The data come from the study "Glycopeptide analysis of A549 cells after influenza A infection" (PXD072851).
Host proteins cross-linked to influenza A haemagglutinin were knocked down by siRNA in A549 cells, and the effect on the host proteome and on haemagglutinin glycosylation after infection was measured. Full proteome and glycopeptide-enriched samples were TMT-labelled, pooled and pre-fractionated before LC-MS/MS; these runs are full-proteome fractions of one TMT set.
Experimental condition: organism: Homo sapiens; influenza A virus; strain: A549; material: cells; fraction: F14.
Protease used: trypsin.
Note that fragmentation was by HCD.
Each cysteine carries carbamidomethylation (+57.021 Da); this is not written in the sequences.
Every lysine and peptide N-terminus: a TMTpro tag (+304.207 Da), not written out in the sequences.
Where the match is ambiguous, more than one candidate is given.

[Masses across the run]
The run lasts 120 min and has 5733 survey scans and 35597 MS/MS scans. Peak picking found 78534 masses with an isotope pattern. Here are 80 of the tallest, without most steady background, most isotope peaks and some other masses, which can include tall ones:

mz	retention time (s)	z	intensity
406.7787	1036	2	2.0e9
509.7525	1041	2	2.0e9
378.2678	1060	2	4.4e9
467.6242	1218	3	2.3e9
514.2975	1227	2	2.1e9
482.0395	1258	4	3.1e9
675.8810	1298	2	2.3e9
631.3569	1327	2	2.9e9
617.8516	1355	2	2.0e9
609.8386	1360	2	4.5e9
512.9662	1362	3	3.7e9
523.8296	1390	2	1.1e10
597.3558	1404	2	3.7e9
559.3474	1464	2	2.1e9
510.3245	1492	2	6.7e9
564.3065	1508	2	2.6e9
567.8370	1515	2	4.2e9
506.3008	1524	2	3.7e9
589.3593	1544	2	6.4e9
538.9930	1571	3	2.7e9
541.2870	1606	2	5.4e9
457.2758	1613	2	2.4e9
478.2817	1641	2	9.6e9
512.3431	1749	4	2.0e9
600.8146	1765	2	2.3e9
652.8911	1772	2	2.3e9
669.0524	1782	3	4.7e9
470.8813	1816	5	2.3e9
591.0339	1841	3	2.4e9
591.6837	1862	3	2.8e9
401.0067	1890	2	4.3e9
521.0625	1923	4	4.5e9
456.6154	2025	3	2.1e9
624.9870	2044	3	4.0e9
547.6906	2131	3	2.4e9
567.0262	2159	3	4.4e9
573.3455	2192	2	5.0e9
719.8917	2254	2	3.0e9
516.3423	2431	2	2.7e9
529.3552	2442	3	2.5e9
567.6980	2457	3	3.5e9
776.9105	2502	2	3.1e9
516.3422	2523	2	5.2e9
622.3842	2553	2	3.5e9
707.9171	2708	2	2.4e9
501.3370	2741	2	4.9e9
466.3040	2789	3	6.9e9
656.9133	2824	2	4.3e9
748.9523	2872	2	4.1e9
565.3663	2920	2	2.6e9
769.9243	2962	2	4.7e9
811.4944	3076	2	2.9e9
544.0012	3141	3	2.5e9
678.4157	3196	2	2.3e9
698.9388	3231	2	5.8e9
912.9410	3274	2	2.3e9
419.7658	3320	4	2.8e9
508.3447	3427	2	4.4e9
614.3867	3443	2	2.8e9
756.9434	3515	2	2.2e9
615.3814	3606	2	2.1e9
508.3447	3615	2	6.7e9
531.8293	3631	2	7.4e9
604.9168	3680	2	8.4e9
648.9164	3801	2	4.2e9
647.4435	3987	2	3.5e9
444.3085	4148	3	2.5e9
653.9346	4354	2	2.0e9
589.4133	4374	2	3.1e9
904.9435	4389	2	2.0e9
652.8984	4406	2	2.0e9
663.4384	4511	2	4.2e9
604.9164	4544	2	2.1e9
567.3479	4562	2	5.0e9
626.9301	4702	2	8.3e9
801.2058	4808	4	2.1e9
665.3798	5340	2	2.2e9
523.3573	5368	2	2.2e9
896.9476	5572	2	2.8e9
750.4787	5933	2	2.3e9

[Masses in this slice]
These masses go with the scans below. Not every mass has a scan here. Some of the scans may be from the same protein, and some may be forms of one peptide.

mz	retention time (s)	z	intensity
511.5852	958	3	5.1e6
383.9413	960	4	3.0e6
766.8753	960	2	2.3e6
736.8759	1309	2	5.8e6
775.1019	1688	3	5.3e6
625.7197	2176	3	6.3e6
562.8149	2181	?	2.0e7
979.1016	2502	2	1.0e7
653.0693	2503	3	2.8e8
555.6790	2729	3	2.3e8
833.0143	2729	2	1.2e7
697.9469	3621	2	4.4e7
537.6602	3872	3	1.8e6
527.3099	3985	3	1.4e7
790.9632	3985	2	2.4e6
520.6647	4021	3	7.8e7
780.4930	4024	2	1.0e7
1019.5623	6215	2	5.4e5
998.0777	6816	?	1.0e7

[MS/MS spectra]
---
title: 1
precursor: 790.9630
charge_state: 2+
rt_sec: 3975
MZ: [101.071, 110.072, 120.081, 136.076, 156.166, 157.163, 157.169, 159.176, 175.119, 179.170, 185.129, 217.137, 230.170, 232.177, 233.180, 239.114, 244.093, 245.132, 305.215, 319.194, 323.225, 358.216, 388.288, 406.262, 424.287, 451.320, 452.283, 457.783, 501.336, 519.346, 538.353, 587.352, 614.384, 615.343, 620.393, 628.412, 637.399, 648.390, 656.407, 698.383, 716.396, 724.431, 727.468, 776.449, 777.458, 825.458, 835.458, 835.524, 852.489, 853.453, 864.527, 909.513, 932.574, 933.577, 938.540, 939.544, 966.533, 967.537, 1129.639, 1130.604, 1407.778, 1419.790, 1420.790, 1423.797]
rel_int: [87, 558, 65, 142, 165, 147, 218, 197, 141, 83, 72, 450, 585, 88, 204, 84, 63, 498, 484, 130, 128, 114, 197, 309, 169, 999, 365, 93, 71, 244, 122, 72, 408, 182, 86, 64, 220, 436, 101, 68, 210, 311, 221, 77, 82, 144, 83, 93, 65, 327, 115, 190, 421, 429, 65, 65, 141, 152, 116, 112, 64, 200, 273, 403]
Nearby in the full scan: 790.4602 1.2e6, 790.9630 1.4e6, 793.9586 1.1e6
Interpretation: FYTHLYK picked at isotope +1
Assignment confidence: 0.99
Lower-ranked matches: none
From: Nucleolar complex protein 3 homolog (NOC3L, Q8WTT2)
Ions assigned:
110.072 H immonium
120.081 F immonium
136.076 Y immonium
305.215 cleaved tag
424.287 a1
451.320 y1
452.283 b1
587.352 a2
614.384 y2
615.343 b2
698.383 b3-H2O
716.396 b3
727.468 y3
825.458 a4
853.453 b4
864.527 y4
938.540 a5
939.544 a5 isotope
966.533 b5
967.537 b5 isotope

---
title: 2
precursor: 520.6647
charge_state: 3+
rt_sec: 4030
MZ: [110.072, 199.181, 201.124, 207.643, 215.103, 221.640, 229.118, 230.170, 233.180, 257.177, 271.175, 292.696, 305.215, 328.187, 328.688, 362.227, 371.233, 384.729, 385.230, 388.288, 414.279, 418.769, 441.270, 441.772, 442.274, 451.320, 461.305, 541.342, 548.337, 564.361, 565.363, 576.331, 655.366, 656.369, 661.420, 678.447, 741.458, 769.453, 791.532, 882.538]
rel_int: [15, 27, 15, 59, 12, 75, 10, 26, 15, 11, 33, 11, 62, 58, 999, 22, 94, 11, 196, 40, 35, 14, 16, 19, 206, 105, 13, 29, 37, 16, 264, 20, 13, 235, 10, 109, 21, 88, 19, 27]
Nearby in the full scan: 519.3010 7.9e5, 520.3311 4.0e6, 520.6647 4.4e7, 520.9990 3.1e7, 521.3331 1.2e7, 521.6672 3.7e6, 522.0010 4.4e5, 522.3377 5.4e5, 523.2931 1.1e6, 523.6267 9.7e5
Interpretation: HVDLLINK
Assignment confidence: 0.99
Lower-ranked matches: none
From: Sterol carrier protein 2 (SCP2, P22307)
Ions assigned:
110.072 H immonium
201.124 int(DL-CO)
215.103 int(VD)
221.640 b1^2
229.118 int(DL)
271.175 b2^2
305.215 cleaved tag
328.187 int(VDL)
328.688 b3^2
385.230 b4^2
414.279 a1
441.270 int(VDLL)
441.772 b5^2
442.274 b1
451.320 y1
541.342 b2
548.337 y2-NH3
565.363 y2
656.369 b3
661.420 y3-NH3
678.447 y3
741.458 a4
769.453 b4
791.532 y4
882.538 b5

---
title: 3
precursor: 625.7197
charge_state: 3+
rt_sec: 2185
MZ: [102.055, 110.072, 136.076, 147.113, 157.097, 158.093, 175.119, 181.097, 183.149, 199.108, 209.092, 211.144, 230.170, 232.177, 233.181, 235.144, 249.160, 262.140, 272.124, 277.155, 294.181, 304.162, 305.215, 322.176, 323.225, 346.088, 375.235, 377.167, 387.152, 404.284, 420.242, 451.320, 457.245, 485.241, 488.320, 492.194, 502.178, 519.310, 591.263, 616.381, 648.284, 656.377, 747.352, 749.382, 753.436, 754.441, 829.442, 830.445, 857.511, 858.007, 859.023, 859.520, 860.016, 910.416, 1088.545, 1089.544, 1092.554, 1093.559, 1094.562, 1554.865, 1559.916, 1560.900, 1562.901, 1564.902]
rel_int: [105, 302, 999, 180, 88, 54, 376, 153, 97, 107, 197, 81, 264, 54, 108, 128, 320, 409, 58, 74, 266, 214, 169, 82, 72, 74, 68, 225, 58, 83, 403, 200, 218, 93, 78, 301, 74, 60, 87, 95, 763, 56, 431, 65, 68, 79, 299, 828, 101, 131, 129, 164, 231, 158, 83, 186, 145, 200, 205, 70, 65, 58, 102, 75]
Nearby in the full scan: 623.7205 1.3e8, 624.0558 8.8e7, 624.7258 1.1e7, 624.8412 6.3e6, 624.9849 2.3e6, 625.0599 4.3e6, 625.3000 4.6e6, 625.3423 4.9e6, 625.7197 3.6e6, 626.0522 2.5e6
Interpretation: DKETASAIK
Assignment confidence: 0.25
Lower-ranked matches: none
From: Hyccin 2 (HYCC2, Q8IXS8), if the peptide is right
Ions assigned:
102.055 E immonium
305.215 cleaved tag
420.242 b1
451.320 y1
656.377 b7^2

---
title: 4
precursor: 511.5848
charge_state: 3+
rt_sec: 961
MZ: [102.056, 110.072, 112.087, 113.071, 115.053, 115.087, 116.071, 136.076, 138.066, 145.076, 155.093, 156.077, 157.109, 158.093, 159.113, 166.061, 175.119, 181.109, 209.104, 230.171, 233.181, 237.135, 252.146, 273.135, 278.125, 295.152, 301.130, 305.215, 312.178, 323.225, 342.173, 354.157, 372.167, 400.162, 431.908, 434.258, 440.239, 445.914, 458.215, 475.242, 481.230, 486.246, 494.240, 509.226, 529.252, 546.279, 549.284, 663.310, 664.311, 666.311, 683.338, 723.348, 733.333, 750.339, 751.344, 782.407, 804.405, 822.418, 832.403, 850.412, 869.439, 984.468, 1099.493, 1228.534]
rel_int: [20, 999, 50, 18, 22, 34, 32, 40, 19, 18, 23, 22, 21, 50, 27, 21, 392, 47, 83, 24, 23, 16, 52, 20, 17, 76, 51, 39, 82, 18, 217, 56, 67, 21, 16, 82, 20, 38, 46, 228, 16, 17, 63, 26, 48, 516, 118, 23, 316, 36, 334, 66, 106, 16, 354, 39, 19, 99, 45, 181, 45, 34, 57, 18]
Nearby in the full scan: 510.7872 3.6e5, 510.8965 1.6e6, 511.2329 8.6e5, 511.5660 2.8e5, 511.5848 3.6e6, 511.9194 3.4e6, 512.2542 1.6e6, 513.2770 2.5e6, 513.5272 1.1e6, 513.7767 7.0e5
Interpretation: EDDSVHAYHR
Assignment confidence: 0.99
Lower-ranked matches: none
From: Endonuclease G, mitochondrial (ENDOG, Q14249)
Ions assigned:
102.056 E immonium
110.072 H immonium
112.087 R-NH3 immonium
136.076 Y immonium
157.109 y1-H2O
158.093 y1-NH3
175.119 y1
181.109 int(HA-CO)
209.104 int(HA)
237.135 int(VH)
273.135 int(YH-CO)
295.152 y2-NH3
301.130 int(YH)
305.215 cleaved tag
312.178 y2
342.173 y5^2
372.167 int(HAY)
434.258 b1
458.215 y3-NH3
475.242 y3
494.240 b6^2
509.226 int(HAYH)
529.252 y4-NH3
546.279 y4
549.284 b2
664.311 b3
666.311 y5-NH3
683.338 y5
723.348 a4
733.333 b4-H2O
751.344 b4
782.407 y6
822.418 a5
832.403 b5-H2O
850.412 b5
869.439 y7
984.468 y8
1099.493 y9

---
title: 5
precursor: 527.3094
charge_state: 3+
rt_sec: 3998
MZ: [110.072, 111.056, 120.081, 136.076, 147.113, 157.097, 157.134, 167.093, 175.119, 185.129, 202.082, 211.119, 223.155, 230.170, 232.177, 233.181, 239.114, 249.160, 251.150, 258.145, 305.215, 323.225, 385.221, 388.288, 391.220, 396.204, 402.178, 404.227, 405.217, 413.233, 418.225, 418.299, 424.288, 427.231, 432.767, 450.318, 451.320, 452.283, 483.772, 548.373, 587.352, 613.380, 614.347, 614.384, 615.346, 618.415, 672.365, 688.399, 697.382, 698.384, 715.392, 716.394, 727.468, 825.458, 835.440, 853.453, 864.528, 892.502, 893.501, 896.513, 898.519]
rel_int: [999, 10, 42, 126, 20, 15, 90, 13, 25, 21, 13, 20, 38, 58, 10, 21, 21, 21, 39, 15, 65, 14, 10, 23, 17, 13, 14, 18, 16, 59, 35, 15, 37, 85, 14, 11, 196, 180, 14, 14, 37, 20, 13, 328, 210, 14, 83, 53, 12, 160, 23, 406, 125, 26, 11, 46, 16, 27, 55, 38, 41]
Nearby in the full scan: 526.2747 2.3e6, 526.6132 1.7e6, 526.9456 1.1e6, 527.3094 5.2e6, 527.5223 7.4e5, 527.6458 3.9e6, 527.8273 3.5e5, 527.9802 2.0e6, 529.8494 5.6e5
Interpretation: FYTHLYK
Assignment confidence: 0.99
Lower-ranked matches: none
From: Nucleolar complex protein 3 homolog (NOC3L, Q8WTT2)
Ions assigned:
110.072 H immonium
120.081 F immonium
136.076 Y immonium
211.119 int(TH-CO)
223.155 int(HL-CO)
239.114 int(TH)
251.150 int(HL)
305.215 cleaved tag
402.178 int(YTH)
418.225 b4-H2O^2
424.288 a1
427.231 b4^2
432.767 y4^2
451.320 y1
452.283 b1
483.772 b5^2
587.352 a2
614.384 y2
615.346 b2
688.399 a3
698.384 b3-H2O
716.394 b3
727.468 y3
825.458 a4
835.440 b4-H2O
853.453 b4
864.528 y4

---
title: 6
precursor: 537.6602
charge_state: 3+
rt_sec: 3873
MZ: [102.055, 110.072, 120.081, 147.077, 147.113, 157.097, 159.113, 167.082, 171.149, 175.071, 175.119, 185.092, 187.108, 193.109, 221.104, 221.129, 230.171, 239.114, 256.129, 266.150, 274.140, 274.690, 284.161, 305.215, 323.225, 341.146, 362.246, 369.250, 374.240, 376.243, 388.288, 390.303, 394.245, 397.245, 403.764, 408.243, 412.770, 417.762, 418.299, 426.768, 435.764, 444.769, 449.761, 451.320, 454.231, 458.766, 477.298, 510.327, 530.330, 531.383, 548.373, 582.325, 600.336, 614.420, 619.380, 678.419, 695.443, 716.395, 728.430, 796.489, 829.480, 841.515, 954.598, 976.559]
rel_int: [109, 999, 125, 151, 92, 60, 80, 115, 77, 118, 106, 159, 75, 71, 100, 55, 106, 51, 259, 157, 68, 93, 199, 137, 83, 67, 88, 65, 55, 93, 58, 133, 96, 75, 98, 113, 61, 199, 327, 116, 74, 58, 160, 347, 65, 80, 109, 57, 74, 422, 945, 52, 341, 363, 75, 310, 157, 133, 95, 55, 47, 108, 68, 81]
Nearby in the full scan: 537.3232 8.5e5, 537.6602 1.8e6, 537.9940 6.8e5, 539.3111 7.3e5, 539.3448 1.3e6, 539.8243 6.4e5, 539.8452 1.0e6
Interpretation: ILM[Oxidation]HTFPK
Assignment confidence: 0.99
Lower-ranked matches: none
From: Nucleolar complex protein 3 homolog (NOC3L, Q8WTT2)
Ions assigned:
110.072 H immonium
120.081 F immonium
221.104 int(HT-H2O)
239.114 int(HT)
274.690 y2^2
305.215 cleaved tag
390.303 a1
408.243 b4^2
418.299 b1
449.761 b5-H2O^2
451.320 y1
458.766 b5^2
531.383 b2
548.373 y2
614.420 b3-CH4SO
678.419 b3
695.443 y3
796.489 y4

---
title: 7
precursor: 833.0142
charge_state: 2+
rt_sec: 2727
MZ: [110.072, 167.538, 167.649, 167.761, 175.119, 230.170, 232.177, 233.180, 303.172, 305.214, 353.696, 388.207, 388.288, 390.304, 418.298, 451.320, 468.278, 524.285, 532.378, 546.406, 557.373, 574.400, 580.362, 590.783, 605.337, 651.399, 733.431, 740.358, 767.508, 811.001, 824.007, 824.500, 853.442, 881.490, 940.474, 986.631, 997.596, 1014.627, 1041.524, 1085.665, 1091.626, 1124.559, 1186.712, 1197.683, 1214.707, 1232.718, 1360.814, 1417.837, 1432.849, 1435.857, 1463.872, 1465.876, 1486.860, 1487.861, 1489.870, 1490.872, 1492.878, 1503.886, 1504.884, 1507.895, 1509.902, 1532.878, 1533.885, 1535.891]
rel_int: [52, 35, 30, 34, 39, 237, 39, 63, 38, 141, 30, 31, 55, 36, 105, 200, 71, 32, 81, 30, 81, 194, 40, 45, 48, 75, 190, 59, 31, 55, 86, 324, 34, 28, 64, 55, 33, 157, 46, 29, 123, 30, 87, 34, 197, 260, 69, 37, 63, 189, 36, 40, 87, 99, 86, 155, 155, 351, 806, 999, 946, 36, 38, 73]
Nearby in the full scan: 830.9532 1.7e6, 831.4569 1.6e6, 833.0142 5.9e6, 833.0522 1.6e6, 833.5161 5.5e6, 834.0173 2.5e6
Interpretation: IRPLTEAEK
Assignment confidence: 0.99
Lower-ranked matches: none
From: Nucleolar complex protein 3 homolog (NOC3L, Q8WTT2)
Ions assigned:
305.214 cleaved tag
390.304 a1
418.298 b1
451.320 y1
546.406 a2
557.373 b2-NH3
574.400 b2
580.362 y2
651.399 y3
767.508 b4-NH3
824.007 p-H2O^2
824.500 p-NH3^2
881.490 y5
986.631 a6
997.596 b6-NH3
1014.627 b6
1085.665 b7
1091.626 y7
1186.712 a8
1197.683 b8-NH3
1214.707 b8

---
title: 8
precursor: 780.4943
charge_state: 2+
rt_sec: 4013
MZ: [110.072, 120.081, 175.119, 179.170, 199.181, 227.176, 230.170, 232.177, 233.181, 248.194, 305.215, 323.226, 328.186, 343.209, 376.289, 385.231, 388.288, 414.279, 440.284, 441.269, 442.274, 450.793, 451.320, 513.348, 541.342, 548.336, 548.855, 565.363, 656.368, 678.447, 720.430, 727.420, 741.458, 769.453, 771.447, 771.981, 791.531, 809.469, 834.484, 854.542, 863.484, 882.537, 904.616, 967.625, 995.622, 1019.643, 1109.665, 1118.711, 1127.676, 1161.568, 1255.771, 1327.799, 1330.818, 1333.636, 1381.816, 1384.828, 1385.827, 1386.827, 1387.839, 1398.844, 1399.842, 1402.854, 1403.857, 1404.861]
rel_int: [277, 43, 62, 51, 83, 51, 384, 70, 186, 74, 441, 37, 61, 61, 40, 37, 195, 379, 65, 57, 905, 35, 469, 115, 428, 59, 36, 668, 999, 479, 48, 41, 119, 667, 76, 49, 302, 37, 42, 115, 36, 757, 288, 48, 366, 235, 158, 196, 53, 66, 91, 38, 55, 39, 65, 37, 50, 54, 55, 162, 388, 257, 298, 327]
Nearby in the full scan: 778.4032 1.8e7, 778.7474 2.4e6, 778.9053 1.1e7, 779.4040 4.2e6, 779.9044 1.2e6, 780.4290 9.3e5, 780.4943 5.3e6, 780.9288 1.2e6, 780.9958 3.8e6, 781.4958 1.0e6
Same neutral mass as scan 2, in a different charge state and at about the same time. Recurring here: scan 2's b3, b4, b4^2, b5, y1, y2, y3 and y4.
Interpretation: HVDLLINK
Assignment confidence: 0.99
Lower-ranked matches: none
From: Sterol carrier protein 2 (SCP2, P22307)
Ions assigned:
110.072 H immonium
199.181 int(LL-CO)
227.176 int(LL)
305.215 cleaved tag
328.186 int(VDL)
385.231 b4^2
414.279 a1
441.269 int(VDLL)
442.274 b1
451.320 y1
513.348 a2
541.342 b2
548.336 y2-NH3
565.363 y2
656.368 b3
678.447 y3
741.458 a4
769.453 b4
771.981 p-NH3^2
791.531 y4
854.542 a5
882.537 b5
904.616 y5
967.625 a6
995.622 b6
1019.643 y6
1109.665 b7
1118.711 y7

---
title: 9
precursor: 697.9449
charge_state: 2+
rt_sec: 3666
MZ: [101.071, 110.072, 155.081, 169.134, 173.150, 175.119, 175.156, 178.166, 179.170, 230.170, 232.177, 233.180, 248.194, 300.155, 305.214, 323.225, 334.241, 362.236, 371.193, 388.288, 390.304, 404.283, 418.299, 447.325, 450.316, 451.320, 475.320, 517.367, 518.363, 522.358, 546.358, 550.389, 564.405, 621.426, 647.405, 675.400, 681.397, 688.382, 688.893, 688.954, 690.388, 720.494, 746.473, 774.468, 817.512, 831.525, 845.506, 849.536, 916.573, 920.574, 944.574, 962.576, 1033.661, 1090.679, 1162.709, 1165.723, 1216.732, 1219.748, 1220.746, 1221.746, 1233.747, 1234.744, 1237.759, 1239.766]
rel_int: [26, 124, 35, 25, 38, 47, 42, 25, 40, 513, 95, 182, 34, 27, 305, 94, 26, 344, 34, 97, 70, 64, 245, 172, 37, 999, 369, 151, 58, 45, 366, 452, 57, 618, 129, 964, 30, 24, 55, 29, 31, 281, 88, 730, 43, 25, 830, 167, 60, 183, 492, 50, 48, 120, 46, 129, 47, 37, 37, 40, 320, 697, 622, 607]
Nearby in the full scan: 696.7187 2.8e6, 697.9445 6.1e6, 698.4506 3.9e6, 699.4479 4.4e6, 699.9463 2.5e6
Interpretation: GLAEVAVK
Assignment confidence: 0.99
Lower-ranked matches: none
From: Nucleolar complex protein 3 homolog (NOC3L, Q8WTT2)
Ions assigned:
300.155 int(AEV)
305.214 cleaved tag
334.241 a1
362.236 b1
371.193 int(AEVA)
447.325 a2
451.320 y1
475.320 b2
518.363 a3
546.358 b3
550.389 y2
621.426 y3
647.405 a4
675.400 b4
720.494 y4
746.473 a5
774.468 b5
817.512 a6
831.525 y5-H2O
845.506 b6
849.536 y5
916.573 a7
920.574 y6
944.574 b7
1033.661 y7

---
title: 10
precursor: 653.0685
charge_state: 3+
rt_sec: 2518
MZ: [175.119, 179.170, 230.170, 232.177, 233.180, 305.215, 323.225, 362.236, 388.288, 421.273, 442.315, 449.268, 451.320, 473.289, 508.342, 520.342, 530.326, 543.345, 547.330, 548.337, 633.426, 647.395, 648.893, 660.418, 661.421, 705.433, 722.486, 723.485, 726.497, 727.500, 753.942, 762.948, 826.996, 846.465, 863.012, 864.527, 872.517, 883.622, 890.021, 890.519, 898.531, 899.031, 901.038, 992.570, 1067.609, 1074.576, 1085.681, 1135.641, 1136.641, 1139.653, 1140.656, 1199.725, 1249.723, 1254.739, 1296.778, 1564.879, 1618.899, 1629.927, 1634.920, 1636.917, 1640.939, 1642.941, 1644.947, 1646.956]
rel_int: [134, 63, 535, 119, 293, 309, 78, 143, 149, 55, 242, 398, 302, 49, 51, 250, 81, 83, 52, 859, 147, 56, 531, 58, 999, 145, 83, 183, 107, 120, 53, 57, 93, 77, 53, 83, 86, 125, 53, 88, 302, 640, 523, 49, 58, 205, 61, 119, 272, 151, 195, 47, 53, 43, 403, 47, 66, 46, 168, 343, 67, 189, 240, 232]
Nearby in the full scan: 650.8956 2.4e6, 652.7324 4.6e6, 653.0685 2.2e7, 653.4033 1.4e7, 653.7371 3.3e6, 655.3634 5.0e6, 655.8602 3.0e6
Interpretation: GSVLPNSDKK
Assignment confidence: 0.99
Lower-ranked matches: none
From: Sterol carrier protein 2 (SCP2, P22307)
Ions assigned:
305.215 cleaved tag
362.236 b1
421.273 a2
442.315 y2^2
449.268 b2
451.320 y1
520.342 a3
530.326 b3-H2O
543.345 y4^2
548.337 b3
633.426 a4
647.395 p-NH3^3
648.893 y6^2
661.421 b4
705.433 y7^2
753.942 b9^2
846.465 int(PNSDK)
872.517 b6
883.622 y2
1074.576 b8
1085.681 y4
1199.725 y5
1296.778 y6

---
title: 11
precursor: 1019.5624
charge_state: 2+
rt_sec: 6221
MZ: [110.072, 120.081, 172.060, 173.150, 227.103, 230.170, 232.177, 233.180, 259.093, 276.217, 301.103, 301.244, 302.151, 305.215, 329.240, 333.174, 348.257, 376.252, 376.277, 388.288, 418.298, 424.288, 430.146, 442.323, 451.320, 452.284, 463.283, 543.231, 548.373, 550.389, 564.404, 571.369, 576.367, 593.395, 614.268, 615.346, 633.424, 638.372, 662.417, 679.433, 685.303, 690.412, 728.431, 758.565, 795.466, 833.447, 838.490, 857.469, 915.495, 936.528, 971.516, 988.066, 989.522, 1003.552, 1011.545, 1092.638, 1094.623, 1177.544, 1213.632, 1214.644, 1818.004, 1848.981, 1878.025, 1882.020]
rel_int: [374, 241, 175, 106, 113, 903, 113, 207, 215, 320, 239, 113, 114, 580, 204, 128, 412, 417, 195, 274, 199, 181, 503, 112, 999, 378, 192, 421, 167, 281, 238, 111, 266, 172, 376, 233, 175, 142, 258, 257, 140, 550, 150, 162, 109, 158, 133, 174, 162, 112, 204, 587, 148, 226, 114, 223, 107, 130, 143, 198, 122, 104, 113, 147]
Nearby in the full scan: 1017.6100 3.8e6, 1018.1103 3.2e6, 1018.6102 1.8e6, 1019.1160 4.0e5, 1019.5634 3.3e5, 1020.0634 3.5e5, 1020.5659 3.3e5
Interpretation: FYLENLEQM[Oxidation]VK
Assignment confidence: 0.99
Lower-ranked matches: none
From: Nucleolar complex protein 3 homolog (NOC3L, Q8WTT2)
Ions assigned:
120.081 F immonium
305.215 cleaved tag
424.288 a1
451.320 y1
452.284 b1
550.389 y2
615.346 b2
633.424 y3-CH4SO
728.431 b3
857.469 b4
971.516 b5
1213.632 b7
1214.644 b7 isotope

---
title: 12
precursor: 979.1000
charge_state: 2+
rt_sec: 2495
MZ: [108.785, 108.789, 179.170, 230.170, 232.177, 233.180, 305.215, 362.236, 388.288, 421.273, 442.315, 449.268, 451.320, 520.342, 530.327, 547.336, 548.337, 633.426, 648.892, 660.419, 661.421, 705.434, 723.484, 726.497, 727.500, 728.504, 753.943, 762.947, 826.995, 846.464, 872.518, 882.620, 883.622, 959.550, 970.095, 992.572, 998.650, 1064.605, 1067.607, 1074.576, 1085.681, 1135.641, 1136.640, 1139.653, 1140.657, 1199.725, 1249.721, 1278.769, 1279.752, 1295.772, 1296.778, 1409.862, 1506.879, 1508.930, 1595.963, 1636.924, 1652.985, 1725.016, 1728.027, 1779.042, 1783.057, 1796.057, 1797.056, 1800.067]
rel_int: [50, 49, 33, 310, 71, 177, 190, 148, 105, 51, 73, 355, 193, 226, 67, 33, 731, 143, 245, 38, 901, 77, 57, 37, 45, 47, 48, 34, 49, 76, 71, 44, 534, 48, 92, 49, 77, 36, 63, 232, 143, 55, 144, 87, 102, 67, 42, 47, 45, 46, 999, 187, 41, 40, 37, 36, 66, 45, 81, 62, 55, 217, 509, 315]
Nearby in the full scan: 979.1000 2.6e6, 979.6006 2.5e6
The same neutral mass as scan 10, at another charge and at about the same time. Shared peaks include that scan's b9^2, y1, y2, y4, y5, y6, y6^2 and y7^2.
Interpretation: GSVLPNSDKK
Assignment confidence: 0.99
Lower-ranked matches: none
From: Sterol carrier protein 2 (SCP2, P22307)
Ions assigned:
305.215 cleaved tag
362.236 b1
421.273 a2
449.268 b2
451.320 y1
520.342 a3
530.327 b3-H2O
548.337 b3
633.426 a4
648.892 y6^2
661.421 b4
705.434 y7^2
753.943 b9^2
846.464 int(PNSDK)
872.518 b6
883.622 y2
959.550 b7
970.095 p-H2O^2
998.650 y3
1074.576 b8
1085.681 y4
1199.725 y5
1278.769 y6-H2O
1279.752 y6-NH3
1296.778 y6
1409.862 y7
1506.879 b9
1508.930 y8
1595.963 y9

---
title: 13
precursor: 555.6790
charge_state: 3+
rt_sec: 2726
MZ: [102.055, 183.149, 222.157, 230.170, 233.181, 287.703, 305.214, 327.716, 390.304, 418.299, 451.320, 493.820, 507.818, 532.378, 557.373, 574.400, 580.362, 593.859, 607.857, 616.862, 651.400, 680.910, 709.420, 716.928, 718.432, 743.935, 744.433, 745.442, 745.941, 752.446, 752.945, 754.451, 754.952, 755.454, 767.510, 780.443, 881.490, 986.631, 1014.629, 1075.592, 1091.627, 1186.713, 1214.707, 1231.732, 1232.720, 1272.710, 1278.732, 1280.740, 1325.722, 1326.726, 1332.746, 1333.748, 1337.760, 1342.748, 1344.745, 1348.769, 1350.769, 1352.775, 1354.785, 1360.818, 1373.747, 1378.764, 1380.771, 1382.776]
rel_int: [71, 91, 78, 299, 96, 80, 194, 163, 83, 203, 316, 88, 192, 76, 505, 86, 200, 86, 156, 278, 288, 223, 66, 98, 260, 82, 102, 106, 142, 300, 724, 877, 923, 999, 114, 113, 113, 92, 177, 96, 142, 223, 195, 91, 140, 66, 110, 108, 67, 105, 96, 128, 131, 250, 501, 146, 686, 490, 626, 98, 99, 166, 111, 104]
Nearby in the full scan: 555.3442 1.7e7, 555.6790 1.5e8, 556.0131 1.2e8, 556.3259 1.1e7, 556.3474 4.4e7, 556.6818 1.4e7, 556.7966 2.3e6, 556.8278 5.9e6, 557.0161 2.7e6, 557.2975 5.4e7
The same neutral mass as scan 7, in a different charge state and at about the same time. The peaks in common include scan 7's b2, b6, b8, y1, y2, y3, y5 and y7.
Interpretation: IRPLTEAEK
Assignment confidence: 0.99
Lower-ranked matches: none
From: Nucleolar complex protein 3 homolog (NOC3L, Q8WTT2)
Ions assigned:
102.055 E immonium
287.703 b2^2
305.214 cleaved tag
327.716 b3-NH3^2
390.304 a1
418.299 b1
451.320 y1
507.818 b6^2
557.373 b2-NH3
574.400 b2
580.362 y2
607.857 b8^2
651.400 y3
767.510 b4-NH3
780.443 y4
881.490 y5
986.631 a6
1014.629 b6
1091.627 y7
1186.713 a8
1214.707 b8

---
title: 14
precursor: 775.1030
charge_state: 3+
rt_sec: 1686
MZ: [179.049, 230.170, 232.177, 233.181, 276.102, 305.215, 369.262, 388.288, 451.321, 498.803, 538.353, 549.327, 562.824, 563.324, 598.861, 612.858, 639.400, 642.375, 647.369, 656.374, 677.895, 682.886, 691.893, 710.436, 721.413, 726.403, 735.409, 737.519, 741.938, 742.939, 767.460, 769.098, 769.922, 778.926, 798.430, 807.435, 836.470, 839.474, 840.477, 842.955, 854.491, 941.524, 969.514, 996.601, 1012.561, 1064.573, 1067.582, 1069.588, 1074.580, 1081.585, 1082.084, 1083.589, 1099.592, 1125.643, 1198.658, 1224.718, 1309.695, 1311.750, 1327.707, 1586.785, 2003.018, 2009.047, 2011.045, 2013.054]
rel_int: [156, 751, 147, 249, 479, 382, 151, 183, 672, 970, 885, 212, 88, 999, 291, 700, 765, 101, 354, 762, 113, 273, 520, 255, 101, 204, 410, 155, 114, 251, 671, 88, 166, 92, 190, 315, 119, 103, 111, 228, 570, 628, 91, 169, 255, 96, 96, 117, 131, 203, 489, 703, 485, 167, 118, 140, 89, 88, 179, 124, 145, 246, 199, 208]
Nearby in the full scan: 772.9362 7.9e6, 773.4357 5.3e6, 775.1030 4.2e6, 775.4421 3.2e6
Interpretation: unidentified

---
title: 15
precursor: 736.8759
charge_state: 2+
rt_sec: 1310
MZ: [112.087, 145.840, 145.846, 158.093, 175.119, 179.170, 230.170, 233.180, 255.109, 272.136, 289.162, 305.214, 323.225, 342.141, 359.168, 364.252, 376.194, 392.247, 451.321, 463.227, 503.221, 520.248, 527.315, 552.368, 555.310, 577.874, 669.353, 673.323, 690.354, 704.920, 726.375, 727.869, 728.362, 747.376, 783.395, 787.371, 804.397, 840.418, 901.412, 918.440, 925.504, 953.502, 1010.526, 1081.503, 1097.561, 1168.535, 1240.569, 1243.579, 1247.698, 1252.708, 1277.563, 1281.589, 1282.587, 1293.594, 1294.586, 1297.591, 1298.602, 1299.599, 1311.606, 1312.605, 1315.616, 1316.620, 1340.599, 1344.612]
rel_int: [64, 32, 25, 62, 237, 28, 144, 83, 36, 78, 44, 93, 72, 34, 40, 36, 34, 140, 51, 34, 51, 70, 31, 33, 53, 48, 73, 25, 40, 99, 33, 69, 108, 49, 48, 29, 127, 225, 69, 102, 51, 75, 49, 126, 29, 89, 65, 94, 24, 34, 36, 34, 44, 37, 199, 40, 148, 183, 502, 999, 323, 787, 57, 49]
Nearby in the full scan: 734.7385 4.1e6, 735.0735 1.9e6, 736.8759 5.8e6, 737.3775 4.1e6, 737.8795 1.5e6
Interpretation: SYNGGGIGSSNR
Assignment confidence: 0.99
Lower-ranked matches: none
From: H(+)/Cl(-) exchange transporter 5 (CLCN5, P51795)
Ions assigned:
112.087 R-NH3 immonium
158.093 y1-NH3
175.119 y1
272.136 y2-NH3
289.162 y2
305.214 cleaved tag
359.168 y3-NH3
364.252 a1
376.194 y3
392.247 b1
463.227 y4
503.221 y5-NH3
520.248 y5
527.315 a2
555.310 b2
669.353 b3
673.323 y7-NH3
690.354 y7
726.375 b4
727.869 p-H2O^2
728.362 p-NH3^2
747.376 y8
783.395 b5
787.371 y9-NH3
804.397 y9
840.418 b6
901.412 y10-NH3
918.440 y10
925.504 a7
953.502 b7
1010.526 b8
1081.503 y11
1097.561 b9

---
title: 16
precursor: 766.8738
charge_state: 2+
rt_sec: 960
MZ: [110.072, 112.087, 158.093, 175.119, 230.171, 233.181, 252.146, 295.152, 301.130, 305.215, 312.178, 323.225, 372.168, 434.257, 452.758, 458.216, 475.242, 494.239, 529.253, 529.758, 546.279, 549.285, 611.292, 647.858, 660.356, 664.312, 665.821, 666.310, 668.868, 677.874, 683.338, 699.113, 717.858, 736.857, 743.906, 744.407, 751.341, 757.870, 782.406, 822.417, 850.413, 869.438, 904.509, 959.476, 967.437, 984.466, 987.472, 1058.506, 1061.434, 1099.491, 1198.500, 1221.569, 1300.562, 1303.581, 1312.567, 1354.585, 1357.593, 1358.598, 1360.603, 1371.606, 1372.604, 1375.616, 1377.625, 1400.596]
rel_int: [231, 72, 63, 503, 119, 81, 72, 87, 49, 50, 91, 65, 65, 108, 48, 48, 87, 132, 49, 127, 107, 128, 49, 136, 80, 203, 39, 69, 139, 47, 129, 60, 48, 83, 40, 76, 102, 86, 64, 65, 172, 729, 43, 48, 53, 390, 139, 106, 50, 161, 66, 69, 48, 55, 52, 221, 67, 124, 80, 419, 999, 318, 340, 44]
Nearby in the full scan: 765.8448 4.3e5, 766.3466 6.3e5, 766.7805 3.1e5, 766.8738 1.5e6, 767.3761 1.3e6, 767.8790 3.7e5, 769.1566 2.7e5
Same neutral mass as scan 4, in a different charge state and at about the same time. The peaks in common include that scan's y2, y3, y4, y5, y6, y7, y8 and y9.
Interpretation: EDDSVHAYHR
Assignment confidence: 0.99
Lower-ranked matches: none
From: Endonuclease G, mitochondrial (ENDOG, Q14249)
Ions assigned:
110.072 H immonium
112.087 R-NH3 immonium
158.093 y1-NH3
175.119 y1
295.152 y2-NH3
301.130 int(YH)
305.215 cleaved tag
312.178 y2
372.168 int(HAY)
434.257 b1
458.216 y3-NH3
475.242 y3
494.239 b6^2
529.253 y4-NH3
529.758 b7^2
546.279 y4
549.285 b2
611.292 b8^2
664.312 b3
666.310 y5-NH3
683.338 y5
751.341 b4
757.870 p-H2O^2
782.406 y6
822.417 a5
850.413 b5
869.438 y7
959.476 a6
967.437 y8-NH3
984.466 y8
987.472 b6
1058.506 b7
1099.491 y9
1221.569 b8

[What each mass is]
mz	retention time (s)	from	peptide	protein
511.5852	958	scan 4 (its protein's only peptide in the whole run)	EDDSVHAYHR	ENDOG (rests on one peptide)
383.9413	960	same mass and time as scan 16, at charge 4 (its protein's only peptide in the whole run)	EDDSVHAYHR	ENDOG (rests on one peptide)
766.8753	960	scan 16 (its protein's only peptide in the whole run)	EDDSVHAYHR	ENDOG (rests on one peptide)
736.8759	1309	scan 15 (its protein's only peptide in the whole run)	SYNGGGIGSSNR	CLCN5 (rests on one peptide)
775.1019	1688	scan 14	unassigned	-
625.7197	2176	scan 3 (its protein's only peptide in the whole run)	DKETASAIK (only a guess)	HYCC2, if the peptide is right (rests on one peptide)
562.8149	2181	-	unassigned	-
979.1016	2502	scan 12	GSVLPNSDKK	SCP2
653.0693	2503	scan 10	GSVLPNSDKK	SCP2
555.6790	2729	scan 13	IRPLTEAEK	NOC3L
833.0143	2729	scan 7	IRPLTEAEK	NOC3L
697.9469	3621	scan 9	GLAEVAVK	NOC3L
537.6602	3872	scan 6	ILM[Oxidation]HTFPK	NOC3L
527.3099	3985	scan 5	FYTHLYK	NOC3L
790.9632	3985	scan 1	FYTHLYK picked at isotope +1	NOC3L
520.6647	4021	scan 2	HVDLLINK	SCP2
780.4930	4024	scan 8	HVDLLINK	SCP2
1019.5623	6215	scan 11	FYLENLEQM[Oxidation]VK	NOC3L
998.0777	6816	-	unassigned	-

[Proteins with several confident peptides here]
- Scans 1, 5, 6, 7, 9, 11 and 13: 5 peptides of Nucleolar complex protein 3 homolog (NOC3L, Q8WTT2). These scans cover residues 275-283, 307-317, 337-344, 580-586 and 651-658 of its 800 residues.
- Scans 2, 8, 10 and 12: 2 peptides of Sterol carrier protein 2 (SCP2, P22307). These scans cover residues 143-150 and 483-492 of its 547 residues.